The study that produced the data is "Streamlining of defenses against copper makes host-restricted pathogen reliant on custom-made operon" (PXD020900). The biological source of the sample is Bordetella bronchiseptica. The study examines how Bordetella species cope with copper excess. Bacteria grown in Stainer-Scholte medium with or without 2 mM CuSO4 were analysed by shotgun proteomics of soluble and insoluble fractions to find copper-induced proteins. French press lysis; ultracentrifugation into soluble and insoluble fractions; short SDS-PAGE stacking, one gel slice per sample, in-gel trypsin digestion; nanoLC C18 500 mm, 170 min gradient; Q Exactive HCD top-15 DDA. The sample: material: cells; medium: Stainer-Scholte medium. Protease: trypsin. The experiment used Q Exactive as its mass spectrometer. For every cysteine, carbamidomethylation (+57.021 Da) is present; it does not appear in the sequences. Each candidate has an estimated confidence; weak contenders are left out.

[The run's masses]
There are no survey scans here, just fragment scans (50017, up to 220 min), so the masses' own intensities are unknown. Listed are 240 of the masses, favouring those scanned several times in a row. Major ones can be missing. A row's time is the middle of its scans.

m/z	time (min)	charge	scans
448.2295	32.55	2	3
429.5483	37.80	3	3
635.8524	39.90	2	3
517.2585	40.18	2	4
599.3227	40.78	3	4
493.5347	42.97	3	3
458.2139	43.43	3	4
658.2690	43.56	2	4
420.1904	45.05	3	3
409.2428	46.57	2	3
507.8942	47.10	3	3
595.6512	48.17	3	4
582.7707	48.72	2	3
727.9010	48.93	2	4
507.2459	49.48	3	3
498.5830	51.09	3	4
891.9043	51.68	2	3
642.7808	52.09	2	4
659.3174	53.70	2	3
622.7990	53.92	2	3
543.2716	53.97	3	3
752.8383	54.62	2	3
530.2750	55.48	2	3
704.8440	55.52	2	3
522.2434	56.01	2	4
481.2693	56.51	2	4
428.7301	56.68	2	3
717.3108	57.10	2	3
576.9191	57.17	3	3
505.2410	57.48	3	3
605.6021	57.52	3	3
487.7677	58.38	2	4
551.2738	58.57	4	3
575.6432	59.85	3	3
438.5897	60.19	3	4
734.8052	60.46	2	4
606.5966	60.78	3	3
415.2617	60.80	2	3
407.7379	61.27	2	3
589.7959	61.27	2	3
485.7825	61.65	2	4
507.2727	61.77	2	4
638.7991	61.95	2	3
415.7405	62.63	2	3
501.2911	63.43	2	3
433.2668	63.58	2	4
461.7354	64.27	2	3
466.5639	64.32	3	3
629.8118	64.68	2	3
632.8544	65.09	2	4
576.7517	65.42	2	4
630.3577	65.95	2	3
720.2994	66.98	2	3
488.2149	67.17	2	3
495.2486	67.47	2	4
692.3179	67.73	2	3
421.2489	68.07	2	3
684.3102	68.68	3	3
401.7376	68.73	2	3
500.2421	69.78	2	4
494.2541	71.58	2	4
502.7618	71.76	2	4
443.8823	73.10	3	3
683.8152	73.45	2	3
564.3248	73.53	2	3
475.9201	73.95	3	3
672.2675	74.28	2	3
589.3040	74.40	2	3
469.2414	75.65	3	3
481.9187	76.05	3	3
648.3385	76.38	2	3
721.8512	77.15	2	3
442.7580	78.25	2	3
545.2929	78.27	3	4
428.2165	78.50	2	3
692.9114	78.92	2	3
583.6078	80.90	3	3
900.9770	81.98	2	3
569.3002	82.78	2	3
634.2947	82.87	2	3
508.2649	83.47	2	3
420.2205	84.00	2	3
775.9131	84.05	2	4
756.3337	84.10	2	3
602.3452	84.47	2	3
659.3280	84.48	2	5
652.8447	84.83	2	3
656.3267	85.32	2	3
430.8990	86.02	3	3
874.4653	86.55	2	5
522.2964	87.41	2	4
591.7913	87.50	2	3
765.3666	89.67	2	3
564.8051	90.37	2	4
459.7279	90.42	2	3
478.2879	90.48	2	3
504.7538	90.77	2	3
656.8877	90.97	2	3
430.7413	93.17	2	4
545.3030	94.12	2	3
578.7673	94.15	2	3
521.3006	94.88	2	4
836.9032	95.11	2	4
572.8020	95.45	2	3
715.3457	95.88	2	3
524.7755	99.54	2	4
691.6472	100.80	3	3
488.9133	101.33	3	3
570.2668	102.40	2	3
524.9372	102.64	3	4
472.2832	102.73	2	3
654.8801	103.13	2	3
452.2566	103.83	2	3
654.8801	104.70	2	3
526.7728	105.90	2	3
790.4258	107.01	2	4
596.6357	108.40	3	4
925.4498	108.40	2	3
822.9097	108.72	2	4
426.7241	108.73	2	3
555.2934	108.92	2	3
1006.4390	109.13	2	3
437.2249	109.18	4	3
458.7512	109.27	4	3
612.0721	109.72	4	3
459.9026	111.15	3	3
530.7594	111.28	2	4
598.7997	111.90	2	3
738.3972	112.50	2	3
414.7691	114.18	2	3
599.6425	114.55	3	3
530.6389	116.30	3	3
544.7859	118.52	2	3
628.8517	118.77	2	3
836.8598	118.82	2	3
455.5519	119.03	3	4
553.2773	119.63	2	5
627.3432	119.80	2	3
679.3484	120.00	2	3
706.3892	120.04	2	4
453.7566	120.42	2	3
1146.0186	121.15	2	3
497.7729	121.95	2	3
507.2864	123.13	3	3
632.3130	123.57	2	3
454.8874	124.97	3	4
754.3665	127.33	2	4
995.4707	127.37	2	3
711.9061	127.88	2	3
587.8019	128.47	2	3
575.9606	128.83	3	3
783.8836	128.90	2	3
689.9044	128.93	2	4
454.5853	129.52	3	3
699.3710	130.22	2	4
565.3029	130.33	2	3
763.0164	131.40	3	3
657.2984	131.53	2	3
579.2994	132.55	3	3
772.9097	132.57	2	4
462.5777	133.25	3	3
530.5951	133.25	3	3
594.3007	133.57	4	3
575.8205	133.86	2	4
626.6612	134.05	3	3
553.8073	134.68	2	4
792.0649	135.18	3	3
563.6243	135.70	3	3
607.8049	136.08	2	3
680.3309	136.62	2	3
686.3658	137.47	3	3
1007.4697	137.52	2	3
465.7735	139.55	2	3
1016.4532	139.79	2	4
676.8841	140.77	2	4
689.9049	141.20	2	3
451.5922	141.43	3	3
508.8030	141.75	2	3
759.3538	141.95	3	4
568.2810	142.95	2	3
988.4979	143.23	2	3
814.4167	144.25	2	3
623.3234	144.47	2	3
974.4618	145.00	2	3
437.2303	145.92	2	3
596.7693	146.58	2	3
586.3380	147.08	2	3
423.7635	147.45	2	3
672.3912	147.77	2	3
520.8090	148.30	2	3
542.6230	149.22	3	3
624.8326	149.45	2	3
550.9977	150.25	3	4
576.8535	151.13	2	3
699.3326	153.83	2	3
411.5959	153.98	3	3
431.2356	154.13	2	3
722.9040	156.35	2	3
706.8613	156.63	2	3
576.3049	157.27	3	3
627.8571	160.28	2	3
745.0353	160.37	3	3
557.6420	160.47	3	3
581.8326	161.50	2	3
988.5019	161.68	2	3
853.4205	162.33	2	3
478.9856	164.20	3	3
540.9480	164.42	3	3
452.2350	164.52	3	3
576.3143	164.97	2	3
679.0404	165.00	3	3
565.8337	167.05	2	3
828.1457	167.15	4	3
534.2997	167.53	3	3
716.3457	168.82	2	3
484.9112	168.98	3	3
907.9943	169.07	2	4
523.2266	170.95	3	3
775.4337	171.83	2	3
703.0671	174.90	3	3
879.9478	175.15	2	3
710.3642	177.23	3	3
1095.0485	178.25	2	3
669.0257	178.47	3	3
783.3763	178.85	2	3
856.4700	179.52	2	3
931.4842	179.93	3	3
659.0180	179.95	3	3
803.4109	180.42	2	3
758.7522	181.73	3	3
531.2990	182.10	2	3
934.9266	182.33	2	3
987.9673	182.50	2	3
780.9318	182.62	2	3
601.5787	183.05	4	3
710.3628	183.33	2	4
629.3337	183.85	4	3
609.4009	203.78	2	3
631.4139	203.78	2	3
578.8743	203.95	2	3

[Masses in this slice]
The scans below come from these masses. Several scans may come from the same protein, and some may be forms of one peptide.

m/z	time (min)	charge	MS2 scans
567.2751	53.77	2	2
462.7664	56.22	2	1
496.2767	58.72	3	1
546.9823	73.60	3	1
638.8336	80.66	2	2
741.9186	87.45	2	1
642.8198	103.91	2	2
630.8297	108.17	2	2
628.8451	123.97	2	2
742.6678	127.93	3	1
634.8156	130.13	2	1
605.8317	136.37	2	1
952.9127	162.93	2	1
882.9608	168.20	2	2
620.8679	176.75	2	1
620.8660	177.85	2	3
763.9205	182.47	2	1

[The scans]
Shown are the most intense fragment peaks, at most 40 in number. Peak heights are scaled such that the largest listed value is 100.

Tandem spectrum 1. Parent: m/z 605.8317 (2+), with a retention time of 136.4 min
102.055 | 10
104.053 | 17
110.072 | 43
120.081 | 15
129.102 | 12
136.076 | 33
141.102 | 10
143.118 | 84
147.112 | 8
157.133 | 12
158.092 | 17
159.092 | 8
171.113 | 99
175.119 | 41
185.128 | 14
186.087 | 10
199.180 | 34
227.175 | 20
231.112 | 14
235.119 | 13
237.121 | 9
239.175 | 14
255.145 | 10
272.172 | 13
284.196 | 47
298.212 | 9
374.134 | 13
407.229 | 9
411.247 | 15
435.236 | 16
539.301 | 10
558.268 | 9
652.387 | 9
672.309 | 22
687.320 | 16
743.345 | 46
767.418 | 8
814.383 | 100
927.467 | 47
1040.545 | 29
Call: AVLLAANYYGR
Estimated confidence: confident, 99%
Peaks accounted for:
136.076	imm. Y
143.118	a2+
157.133	LA-CO internal
158.092	y1-NH3+
171.113	b2+
175.119	y1+
185.128	LA internal
186.087	AN internal
199.180	LL-CO internal
227.175	LL internal
284.196	b3+
298.212	LLA internal
558.268	y4+
672.309	y5+
743.345	y6+
814.383	y7+
927.467	y8+
1040.545	y9+

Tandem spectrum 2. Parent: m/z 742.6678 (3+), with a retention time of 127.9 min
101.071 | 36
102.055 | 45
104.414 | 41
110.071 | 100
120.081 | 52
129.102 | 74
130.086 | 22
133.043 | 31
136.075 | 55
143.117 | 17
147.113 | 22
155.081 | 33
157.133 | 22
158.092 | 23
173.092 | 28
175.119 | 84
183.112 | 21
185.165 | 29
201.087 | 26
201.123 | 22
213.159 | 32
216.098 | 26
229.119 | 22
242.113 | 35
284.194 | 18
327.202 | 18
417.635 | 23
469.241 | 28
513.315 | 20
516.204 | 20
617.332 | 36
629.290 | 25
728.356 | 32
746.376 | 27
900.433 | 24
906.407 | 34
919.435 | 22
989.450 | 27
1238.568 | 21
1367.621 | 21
Call: RDDEIVTACLM[+15.9949]CEGGQVTR
Estimated confidence: fairly confident, 90%
Peaks accounted for:
101.071	imm. Q
102.055	imm. E
133.043	imm. C(cam)
158.092	y1-NH3+
175.119	y1+
516.204	b4+
617.332	y6+
629.290	b5+
728.356	b6+
746.376	y7+
900.433	b8+
906.407	y8+
989.450	y9-CH4SO+

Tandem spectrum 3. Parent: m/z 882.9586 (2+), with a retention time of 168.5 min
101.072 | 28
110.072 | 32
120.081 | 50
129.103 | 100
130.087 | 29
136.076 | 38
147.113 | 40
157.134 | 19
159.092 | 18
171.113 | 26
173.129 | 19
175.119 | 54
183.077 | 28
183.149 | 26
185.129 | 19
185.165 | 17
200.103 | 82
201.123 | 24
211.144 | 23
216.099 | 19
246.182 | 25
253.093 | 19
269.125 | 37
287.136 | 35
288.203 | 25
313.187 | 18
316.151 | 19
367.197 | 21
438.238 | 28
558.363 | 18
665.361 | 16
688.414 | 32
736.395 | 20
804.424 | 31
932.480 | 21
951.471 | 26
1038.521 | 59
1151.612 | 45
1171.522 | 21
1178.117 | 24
Call: AQSLDVLSSQANLAGYK
Estimated confidence: confident, 99%
Peaks accounted for:
101.072	imm. Q
129.103	y1-H2O+
130.087	y1-NH3+
136.076	imm. Y
147.113	y1+
157.134	LA-CO internal
173.129	SL-CO internal
183.077	b2-NH3+
185.129	LA internal
200.103	b2+
201.123	SL internal
216.099	QS internal
269.125	b3-H2O+
287.136	b3+
316.151	SLD internal
367.197	y3+
438.238	y4+
665.361	y6+
736.395	y7+
1038.521	y10+
1151.612	y11+

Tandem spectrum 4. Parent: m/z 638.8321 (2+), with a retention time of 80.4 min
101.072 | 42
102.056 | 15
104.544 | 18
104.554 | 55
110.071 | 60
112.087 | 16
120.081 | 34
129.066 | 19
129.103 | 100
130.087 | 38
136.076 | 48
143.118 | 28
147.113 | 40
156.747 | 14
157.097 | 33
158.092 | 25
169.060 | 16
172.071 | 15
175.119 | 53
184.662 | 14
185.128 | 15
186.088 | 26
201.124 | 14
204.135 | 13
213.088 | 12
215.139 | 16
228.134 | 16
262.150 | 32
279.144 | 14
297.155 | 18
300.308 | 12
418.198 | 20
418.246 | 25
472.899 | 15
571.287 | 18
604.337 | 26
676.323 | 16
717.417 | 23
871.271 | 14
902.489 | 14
Call: VGANAM[+15.9949]IAAESVK
Estimated confidence: fairly confident, 90%
Peaks accounted for:
102.056	imm. E
129.103	a2+
130.087	y1-NH3+
147.113	y1+
157.097	b2+
228.134	b3+
717.417	y7+

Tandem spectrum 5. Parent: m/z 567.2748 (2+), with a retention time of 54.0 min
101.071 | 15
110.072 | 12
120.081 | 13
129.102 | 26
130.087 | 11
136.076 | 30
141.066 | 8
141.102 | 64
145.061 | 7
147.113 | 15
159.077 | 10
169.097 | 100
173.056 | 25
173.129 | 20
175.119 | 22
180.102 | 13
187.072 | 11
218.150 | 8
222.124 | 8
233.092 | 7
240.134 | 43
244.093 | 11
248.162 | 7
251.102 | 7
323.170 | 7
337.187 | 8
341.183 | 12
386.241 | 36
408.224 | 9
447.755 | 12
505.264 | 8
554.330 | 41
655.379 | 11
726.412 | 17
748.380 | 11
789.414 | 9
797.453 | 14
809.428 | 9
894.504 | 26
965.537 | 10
Call: ADQASMQNIR
Estimated confidence: fairly confident, 90%
Peaks accounted for:
101.071	imm. Q
159.077	a2+
175.119	y1+
187.072	b2+
748.380	y6+

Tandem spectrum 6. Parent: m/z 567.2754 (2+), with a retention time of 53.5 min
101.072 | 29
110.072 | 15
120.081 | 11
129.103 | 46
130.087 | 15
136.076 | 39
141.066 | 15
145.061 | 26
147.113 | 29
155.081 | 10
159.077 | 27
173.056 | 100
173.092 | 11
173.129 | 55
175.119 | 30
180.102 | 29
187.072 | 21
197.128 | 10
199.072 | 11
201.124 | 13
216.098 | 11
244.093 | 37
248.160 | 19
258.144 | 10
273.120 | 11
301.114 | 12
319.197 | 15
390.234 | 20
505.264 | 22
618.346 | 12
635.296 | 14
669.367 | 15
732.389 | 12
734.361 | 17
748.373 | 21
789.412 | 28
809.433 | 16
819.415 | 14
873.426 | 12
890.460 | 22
The same precursor as scan 5. The peaks in common include that scan's b2+, y1+ and y6+.
Call: ADQASMQNIR
Estimated confidence: fairly confident, 90%
Peaks accounted for:
101.072	imm. Q
159.077	a2+
175.119	y1+
187.072	b2+
748.373	y6+
819.415	y7+

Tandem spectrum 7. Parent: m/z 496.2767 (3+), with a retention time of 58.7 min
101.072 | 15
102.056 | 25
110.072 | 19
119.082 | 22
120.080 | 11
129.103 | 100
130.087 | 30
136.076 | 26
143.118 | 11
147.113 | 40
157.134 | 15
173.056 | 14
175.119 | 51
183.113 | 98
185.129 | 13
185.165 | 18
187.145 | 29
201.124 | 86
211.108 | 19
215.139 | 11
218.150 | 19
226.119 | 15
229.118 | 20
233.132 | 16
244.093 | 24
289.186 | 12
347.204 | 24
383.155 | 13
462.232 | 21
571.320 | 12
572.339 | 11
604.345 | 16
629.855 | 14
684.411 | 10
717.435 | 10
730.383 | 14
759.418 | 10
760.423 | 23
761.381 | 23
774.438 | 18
Call: EVDGALKDKELAAK
Estimated confidence: fairly confident, 90%
Peaks accounted for:
102.056	a1+
129.103	y1-H2O+
130.087	y1-NH3+
147.113	y1+
201.124	a2+
211.108	b2-H2O+
218.150	y2+
229.118	b2+
244.093	DGA internal
289.186	y3+
383.155	b4-H2O+
572.339	y11++
629.855	y12++
774.438	y7+

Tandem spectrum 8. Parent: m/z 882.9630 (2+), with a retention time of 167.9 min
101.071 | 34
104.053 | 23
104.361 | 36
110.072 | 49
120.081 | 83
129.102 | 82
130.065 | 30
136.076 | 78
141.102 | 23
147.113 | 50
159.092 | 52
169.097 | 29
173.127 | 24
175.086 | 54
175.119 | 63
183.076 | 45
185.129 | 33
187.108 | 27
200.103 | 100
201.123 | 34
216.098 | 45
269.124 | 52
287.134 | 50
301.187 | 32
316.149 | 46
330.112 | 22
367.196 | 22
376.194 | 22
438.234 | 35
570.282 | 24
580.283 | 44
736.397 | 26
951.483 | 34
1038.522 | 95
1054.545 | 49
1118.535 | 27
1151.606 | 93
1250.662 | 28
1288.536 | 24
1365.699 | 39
The same precursor as scan 3. The peaks in common include that scan's b2+, b3+, y1+, y3+, y4+, y7+, y10+ and y11+.
Call: AQSLDVLSSQANLAGYK
Estimated confidence: confident, 99%
Peaks accounted for:
101.071	imm. Q
129.102	y1-H2O+
136.076	imm. Y
147.113	y1+
173.127	SL-CO internal
183.076	b2-NH3+
185.129	LA internal
200.103	b2+
201.123	SL internal
216.098	QS internal
269.124	b3-H2O+
287.134	b3+
316.149	SLD internal
367.196	y3+
438.234	y4+
736.397	y7+
951.483	y9+
1038.522	y10+
1151.606	y11+
1250.662	y12+
1365.699	y13+

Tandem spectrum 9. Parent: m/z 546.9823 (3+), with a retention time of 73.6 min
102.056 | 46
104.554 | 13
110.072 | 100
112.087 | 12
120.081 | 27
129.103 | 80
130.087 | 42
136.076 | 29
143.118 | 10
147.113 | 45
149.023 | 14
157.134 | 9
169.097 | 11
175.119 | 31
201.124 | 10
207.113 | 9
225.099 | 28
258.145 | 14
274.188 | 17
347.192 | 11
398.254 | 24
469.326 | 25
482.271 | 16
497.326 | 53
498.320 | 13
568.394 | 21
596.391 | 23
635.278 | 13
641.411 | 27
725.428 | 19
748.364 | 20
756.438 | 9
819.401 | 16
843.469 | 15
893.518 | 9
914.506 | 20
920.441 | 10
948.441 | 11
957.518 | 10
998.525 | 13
Call: RLGAVVEASDVRPAAK
Estimated confidence: confident, 99%
Peaks accounted for:
102.056	imm. E
112.087	imm. R-NH3
129.103	y1-H2O+
130.087	y1-NH3+
147.113	y1+
201.124	y2-NH3+
398.254	b4+
469.326	a5+
497.326	b5+
568.394	a6+
596.391	b6+
641.411	y6+
725.428	b7+
756.438	y7+
843.469	y8+
914.506	y9+
998.525	b10+

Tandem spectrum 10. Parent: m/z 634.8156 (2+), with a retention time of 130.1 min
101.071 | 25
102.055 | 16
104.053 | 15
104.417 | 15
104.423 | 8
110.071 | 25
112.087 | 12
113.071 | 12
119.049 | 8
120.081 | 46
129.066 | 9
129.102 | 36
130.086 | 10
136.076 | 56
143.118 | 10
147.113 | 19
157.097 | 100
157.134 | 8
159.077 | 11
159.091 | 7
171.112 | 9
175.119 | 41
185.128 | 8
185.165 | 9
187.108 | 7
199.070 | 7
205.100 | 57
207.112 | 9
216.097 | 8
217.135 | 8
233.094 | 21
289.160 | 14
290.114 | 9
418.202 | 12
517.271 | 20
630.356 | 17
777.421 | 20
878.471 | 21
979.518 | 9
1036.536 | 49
Call: TMGTTFLVENR
Estimated confidence: confident, 99%
Peaks accounted for:
102.055	imm. E
104.053	imm. M
112.087	imm. R-NH3
120.081	imm. F
159.077	GT internal
175.119	y1+
205.100	a2+
233.094	b2+
289.160	y2+
290.114	b3+
418.202	y3+
517.271	y4+
630.356	y5+
777.421	y6+
878.471	y7+
979.518	y8+
1036.536	y9+

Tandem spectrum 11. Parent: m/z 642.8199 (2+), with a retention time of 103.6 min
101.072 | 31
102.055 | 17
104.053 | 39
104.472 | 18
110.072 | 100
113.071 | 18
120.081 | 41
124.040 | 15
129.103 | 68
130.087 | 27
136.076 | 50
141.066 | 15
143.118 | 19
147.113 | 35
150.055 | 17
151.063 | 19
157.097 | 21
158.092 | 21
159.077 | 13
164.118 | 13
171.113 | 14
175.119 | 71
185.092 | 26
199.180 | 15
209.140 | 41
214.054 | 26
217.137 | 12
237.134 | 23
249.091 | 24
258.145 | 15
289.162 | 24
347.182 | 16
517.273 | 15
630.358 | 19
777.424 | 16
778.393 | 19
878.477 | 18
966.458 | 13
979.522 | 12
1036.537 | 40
Compared with scan 10, this peptide measures about 16.01 Da heavier. Shared peaks include scan 10's y1+, y2+, y4+, y5+, y6+, y7+, y8+ and y9+.
Call: TM[+15.9949]GTTFLVENR
Estimated confidence: fairly confident, 90%
Peaks accounted for:
102.055	imm. E
104.053	imm. M
120.081	imm. F
158.092	y1-NH3+
175.119	y1+
185.092	b2-CH4SO+
249.091	b2+
289.162	y2+
517.273	y4+
630.358	y5+
777.424	y6+
878.477	y7+
979.522	y8+
1036.537	y9+

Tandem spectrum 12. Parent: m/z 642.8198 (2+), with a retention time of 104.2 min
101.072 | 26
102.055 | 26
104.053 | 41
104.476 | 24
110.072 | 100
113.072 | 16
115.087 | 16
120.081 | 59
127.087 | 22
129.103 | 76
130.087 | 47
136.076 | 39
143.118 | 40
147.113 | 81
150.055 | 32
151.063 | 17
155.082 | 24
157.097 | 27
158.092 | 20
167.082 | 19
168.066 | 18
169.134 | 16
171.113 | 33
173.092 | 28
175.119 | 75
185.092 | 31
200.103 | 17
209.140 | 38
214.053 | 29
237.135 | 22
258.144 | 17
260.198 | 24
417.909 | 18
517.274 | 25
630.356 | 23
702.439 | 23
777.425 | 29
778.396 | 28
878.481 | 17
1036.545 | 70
Same precursor as scan 11. Recurring here: that scan's y1+, y4+, y5+, y6+, y7+ and y9+.
Call: TM[+15.9949]GTTFLVENR
Estimated confidence: confident, 99%
Peaks accounted for:
102.055	imm. E
104.053	imm. M
120.081	imm. F
158.092	y1-NH3+
175.119	y1+
185.092	b2-CH4SO+
517.274	y4+
630.356	y5+
777.425	y6+
878.481	y7+
1036.545	y9+

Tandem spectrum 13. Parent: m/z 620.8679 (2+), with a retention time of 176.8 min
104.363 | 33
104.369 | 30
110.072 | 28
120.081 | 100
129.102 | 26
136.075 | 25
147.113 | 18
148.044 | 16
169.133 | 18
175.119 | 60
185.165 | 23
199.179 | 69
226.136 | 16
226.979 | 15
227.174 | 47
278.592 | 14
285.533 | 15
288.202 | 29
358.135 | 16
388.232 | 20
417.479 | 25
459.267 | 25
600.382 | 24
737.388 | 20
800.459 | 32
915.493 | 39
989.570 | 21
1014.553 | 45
Call: LIVDAEGALAIR
Estimated confidence: confident, 99%
Peaks accounted for:
175.119	y1+
199.179	a2+
227.174	b2+
288.202	y2+
600.382	y6+
800.459	y8+
915.493	y9+
1014.553	y10+

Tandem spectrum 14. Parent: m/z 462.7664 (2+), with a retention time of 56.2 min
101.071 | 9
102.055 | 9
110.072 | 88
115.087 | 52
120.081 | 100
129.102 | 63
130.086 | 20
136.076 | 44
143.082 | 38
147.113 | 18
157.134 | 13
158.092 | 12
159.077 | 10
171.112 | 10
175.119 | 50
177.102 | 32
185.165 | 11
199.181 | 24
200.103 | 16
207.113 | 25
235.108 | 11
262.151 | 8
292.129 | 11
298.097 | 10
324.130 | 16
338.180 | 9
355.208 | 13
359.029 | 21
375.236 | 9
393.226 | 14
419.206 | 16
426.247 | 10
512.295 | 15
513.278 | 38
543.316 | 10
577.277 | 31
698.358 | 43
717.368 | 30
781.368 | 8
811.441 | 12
Call: LLGEHLSR
Estimated confidence: confident, 99%
Peaks accounted for:
102.055	imm. E
110.072	imm. H
158.092	y1-NH3+
175.119	y1+
199.181	a2+
262.151	y2+
324.130	GEH internal
338.180	HLS internal
375.236	y3+
512.295	y4+
698.358	y6+
811.441	y7+
Looks chimeric with: AAGFSAPM[+15.9949]R [z=2] - b2+ 143.082, b3+ 200.103, y3+ 419.206, y5+ 577.277, y7+ 781.368

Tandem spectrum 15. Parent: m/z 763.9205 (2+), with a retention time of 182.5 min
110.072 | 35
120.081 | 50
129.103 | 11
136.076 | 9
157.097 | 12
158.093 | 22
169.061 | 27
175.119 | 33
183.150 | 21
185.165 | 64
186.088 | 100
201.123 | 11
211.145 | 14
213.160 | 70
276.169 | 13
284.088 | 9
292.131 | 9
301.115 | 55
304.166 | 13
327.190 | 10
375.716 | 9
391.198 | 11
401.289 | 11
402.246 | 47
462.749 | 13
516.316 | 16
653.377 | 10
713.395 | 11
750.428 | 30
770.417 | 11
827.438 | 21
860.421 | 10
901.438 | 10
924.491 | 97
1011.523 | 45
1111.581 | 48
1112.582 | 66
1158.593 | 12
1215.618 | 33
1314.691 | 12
Call: LVVGFSPGGPVDVGAR
Estimated confidence: confident, 99%
Peaks accounted for:
120.081	imm. F
129.103	VG-CO internal
157.097	VG internal
158.093	y1-NH3+
175.119	y1+
185.165	a2+
213.160	b2+
292.131	GFS internal
304.166	VGF internal
391.198	VGFS internal
402.246	y4+
462.749	y10++
516.316	b5+
713.395	y7+
770.417	y8+
827.438	y9+
924.491	y10+
1011.523	y11+
1158.593	y12+
1215.618	y13+
1314.691	y14+

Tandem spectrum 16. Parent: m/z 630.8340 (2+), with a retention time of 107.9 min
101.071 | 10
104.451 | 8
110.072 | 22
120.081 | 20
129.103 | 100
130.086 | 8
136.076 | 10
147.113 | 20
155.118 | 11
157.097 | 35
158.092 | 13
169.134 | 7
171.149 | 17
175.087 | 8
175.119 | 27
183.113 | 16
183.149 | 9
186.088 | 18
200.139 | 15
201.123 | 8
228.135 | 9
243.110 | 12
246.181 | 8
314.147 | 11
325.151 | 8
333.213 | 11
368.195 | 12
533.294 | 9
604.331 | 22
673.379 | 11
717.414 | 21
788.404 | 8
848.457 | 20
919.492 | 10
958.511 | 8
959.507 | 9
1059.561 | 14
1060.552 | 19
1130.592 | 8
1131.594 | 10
Relative to scan 4, the neutral mass is about 16.00 Da lighter. Shared peaks include that scan's b2+, b3+, y1+ and y7+.
Call: VGANAMIAAESVK
Estimated confidence: confident, 99%
Peaks accounted for:
129.103	a2+
130.086	y1-NH3+
147.113	y1+
157.097	b2+
158.092	AN-CO internal
186.088	AN internal
200.139	a3+
228.135	b3+
243.110	GAN internal
246.181	y2+
314.147	GANA internal
325.151	b4-NH3+
333.213	y3+
533.294	y5+
604.331	y6+
717.414	y7+
848.457	y8+
919.492	y9+

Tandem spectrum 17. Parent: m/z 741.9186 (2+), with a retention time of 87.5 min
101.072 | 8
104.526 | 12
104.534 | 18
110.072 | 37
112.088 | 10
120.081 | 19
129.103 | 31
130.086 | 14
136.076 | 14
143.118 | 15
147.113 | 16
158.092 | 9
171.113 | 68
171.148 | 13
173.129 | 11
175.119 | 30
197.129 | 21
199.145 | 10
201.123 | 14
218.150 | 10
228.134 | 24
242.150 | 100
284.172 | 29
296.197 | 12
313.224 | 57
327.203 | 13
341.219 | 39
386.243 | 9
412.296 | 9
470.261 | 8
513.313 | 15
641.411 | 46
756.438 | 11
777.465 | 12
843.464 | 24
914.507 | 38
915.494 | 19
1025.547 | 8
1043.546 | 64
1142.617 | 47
Compared with scan 9, this peptide measures about 156.10 Da lighter. Recurring here: scan 9's y1+, y6+, y7+, y8+ and y9+. Shifted by that mass: that scan's b4+ to 242.150 (b3+ here), b5+ to 341.219 (b4+ here).
Call: LGAVVEASDVRPAAK
Estimated confidence: confident, 99%
Peaks accounted for:
112.088	imm. R-NH3
129.103	y1-H2O+
130.086	y1-NH3+
143.118	a2+
147.113	y1+
171.113	b2+
171.148	VV-CO internal
199.145	VV internal
201.123	y2-NH3+
218.150	y2+
228.134	GAV internal
242.150	b3+
313.224	a4+
327.203	GAVV internal
341.219	b4+
386.243	y4+
641.411	y6+
756.438	y7+
843.464	y8+
914.507	y9+
1025.547	y10-H2O+
1043.546	y10+
1142.617	y11+

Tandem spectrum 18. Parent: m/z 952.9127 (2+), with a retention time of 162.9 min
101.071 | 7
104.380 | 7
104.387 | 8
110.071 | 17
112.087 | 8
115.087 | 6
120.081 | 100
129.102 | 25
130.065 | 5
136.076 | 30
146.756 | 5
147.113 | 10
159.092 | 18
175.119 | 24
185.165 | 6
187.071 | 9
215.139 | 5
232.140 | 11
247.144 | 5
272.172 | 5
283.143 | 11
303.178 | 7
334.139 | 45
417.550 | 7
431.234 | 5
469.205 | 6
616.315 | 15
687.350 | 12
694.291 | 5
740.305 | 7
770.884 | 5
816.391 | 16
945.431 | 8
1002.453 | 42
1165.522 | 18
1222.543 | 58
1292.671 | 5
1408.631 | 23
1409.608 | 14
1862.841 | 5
Call: ADFYWGYGEEAGQQAGR
Estimated confidence: confident, 99%
Peaks accounted for:
101.071	imm. Q
112.087	imm. R-NH3
120.081	imm. F
136.076	imm. Y
159.092	imm. W
175.119	y1+
187.071	b2+
232.140	y2+
303.178	y3+
334.139	b3+
431.234	y4+
616.315	y6+
687.350	y7+
740.305	b6+
816.391	y8+
945.431	y9+
1002.453	y10+
1165.522	y11+
1222.543	y12+
1408.631	y13+

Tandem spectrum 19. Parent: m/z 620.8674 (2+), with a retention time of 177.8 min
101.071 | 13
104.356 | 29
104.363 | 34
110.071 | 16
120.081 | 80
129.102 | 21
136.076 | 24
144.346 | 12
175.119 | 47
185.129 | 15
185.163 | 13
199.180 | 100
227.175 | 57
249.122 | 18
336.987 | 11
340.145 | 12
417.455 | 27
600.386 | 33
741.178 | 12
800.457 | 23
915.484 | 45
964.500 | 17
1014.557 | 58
Same precursor as scan 13. Recurring here: scan 13's b2+, y1+, y6+, y8+, y9+ and y10+.
Call: LIVDAEGALAIR
Estimated confidence: fairly confident, 90%
Peaks accounted for:
175.119	y1+
185.129	AL internal
199.180	a2+
227.175	b2+
600.386	y6+
800.457	y8+
915.484	y9+
1014.557	y10+

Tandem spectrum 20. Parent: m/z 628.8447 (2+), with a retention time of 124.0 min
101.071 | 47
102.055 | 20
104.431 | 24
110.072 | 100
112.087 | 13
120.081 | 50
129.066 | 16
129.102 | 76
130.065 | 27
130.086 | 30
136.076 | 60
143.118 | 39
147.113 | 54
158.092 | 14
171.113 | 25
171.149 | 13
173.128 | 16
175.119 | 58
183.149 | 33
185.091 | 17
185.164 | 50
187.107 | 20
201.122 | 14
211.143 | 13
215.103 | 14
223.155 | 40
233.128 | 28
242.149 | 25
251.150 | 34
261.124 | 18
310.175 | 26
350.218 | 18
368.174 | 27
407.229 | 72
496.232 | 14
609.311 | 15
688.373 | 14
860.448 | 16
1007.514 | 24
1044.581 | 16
Call: AGIQMVHIPYK
Estimated confidence: confident, 99%
Peaks accounted for:
101.071	a2+
110.072	imm. H
129.066	b2+
129.102	y1-H2O+
130.086	y1-NH3+
136.076	imm. Y
147.113	y1+
242.149	b3+
310.175	y2+
350.218	VHI internal
368.174	MVH internal
407.229	y3+
496.232	QMVH internal

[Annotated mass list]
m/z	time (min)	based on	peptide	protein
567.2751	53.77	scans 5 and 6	ADQASMQNIR	peptidoglycan lytic exotransglycosylase (A0ABR4RLH4)
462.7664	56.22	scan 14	LLGEHLSR	Tripartite tricarboxylate transporter family receptor (A0ABR4RHD8)
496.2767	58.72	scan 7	EVDGALKDKELAAK	Tripartite tricarboxylate transporter family receptor (A0ABR4RHD8)
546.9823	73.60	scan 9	RLGAVVEASDVRPAAK	proton-translocating NAD(P)(+) transhydrogenase (A0ABR4RCX8)
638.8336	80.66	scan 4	VGANAM[+15.9949]IAAESVK	Tripartite tricarboxylate transporter family receptor (A0ABR4RHD8)
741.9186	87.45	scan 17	LGAVVEASDVRPAAK	proton-translocating NAD(P)(+) transhydrogenase (A0ABR4RCX8)
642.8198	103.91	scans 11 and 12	TM[+15.9949]GTTFLVENR	Tripartite tricarboxylate transporter family receptor (A0ABR4RHD8)
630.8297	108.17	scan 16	VGANAMIAAESVK	Tripartite tricarboxylate transporter family receptor (A0ABR4RHD8)
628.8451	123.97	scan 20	AGIQMVHIPYK	Tripartite tricarboxylate transporter family receptor (A0ABR4RHD8)
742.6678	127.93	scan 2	RDDEIVTACLM[+15.9949]CEGGQVTR	proton-translocating NAD(P)(+) transhydrogenase (A0ABR4RCX8)
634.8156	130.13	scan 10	TMGTTFLVENR	Tripartite tricarboxylate transporter family receptor (A0ABR4RHD8)
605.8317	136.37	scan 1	AVLLAANYYGR	proton-translocating NAD(P)(+) transhydrogenase (A0ABR4RCX8)
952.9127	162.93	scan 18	ADFYWGYGEEAGQQAGR	peptidoglycan lytic exotransglycosylase (A0ABR4RLH4)
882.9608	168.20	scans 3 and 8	AQSLDVLSSQANLAGYK	proton-translocating NAD(P)(+) transhydrogenase (A0ABR4RCX8)
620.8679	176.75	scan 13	LIVDAEGALAIR	proton-translocating NAD(P)(+) transhydrogenase (A0ABR4RCX8)
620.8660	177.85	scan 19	LIVDAEGALAIR	proton-translocating NAD(P)(+) transhydrogenase (A0ABR4RCX8)
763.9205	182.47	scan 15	LVVGFSPGGPVDVGAR	Tripartite tricarboxylate transporter family receptor (A0ABR4RHD8)

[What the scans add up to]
- Scans 1, 2, 3, 8, 9, 13, 17 and 19: 6 peptides of proton-translocating NAD(P)(+) transhydrogenase (L490_1738, A0ABR4RCX8). These scans cover residues 123-150, 185-200 and 340-370 of its 372 residues.
- Scans 4, 7, 10, 11, 12, 14, 15, 16 and 20: 6 peptides of Tripartite tricarboxylate transporter family receptor (L490_0864, A0ABR4RHD8). These scans cover residues 39-86, 186-196 and 281-294 of its 332 residues.
- Scans 5, 6 and 18: 2 peptides of peptidoglycan lytic exotransglycosylase (L490_4448, A0ABR4RLH4). These scans cover residues 289-298 and 392-408 of its 429 residues.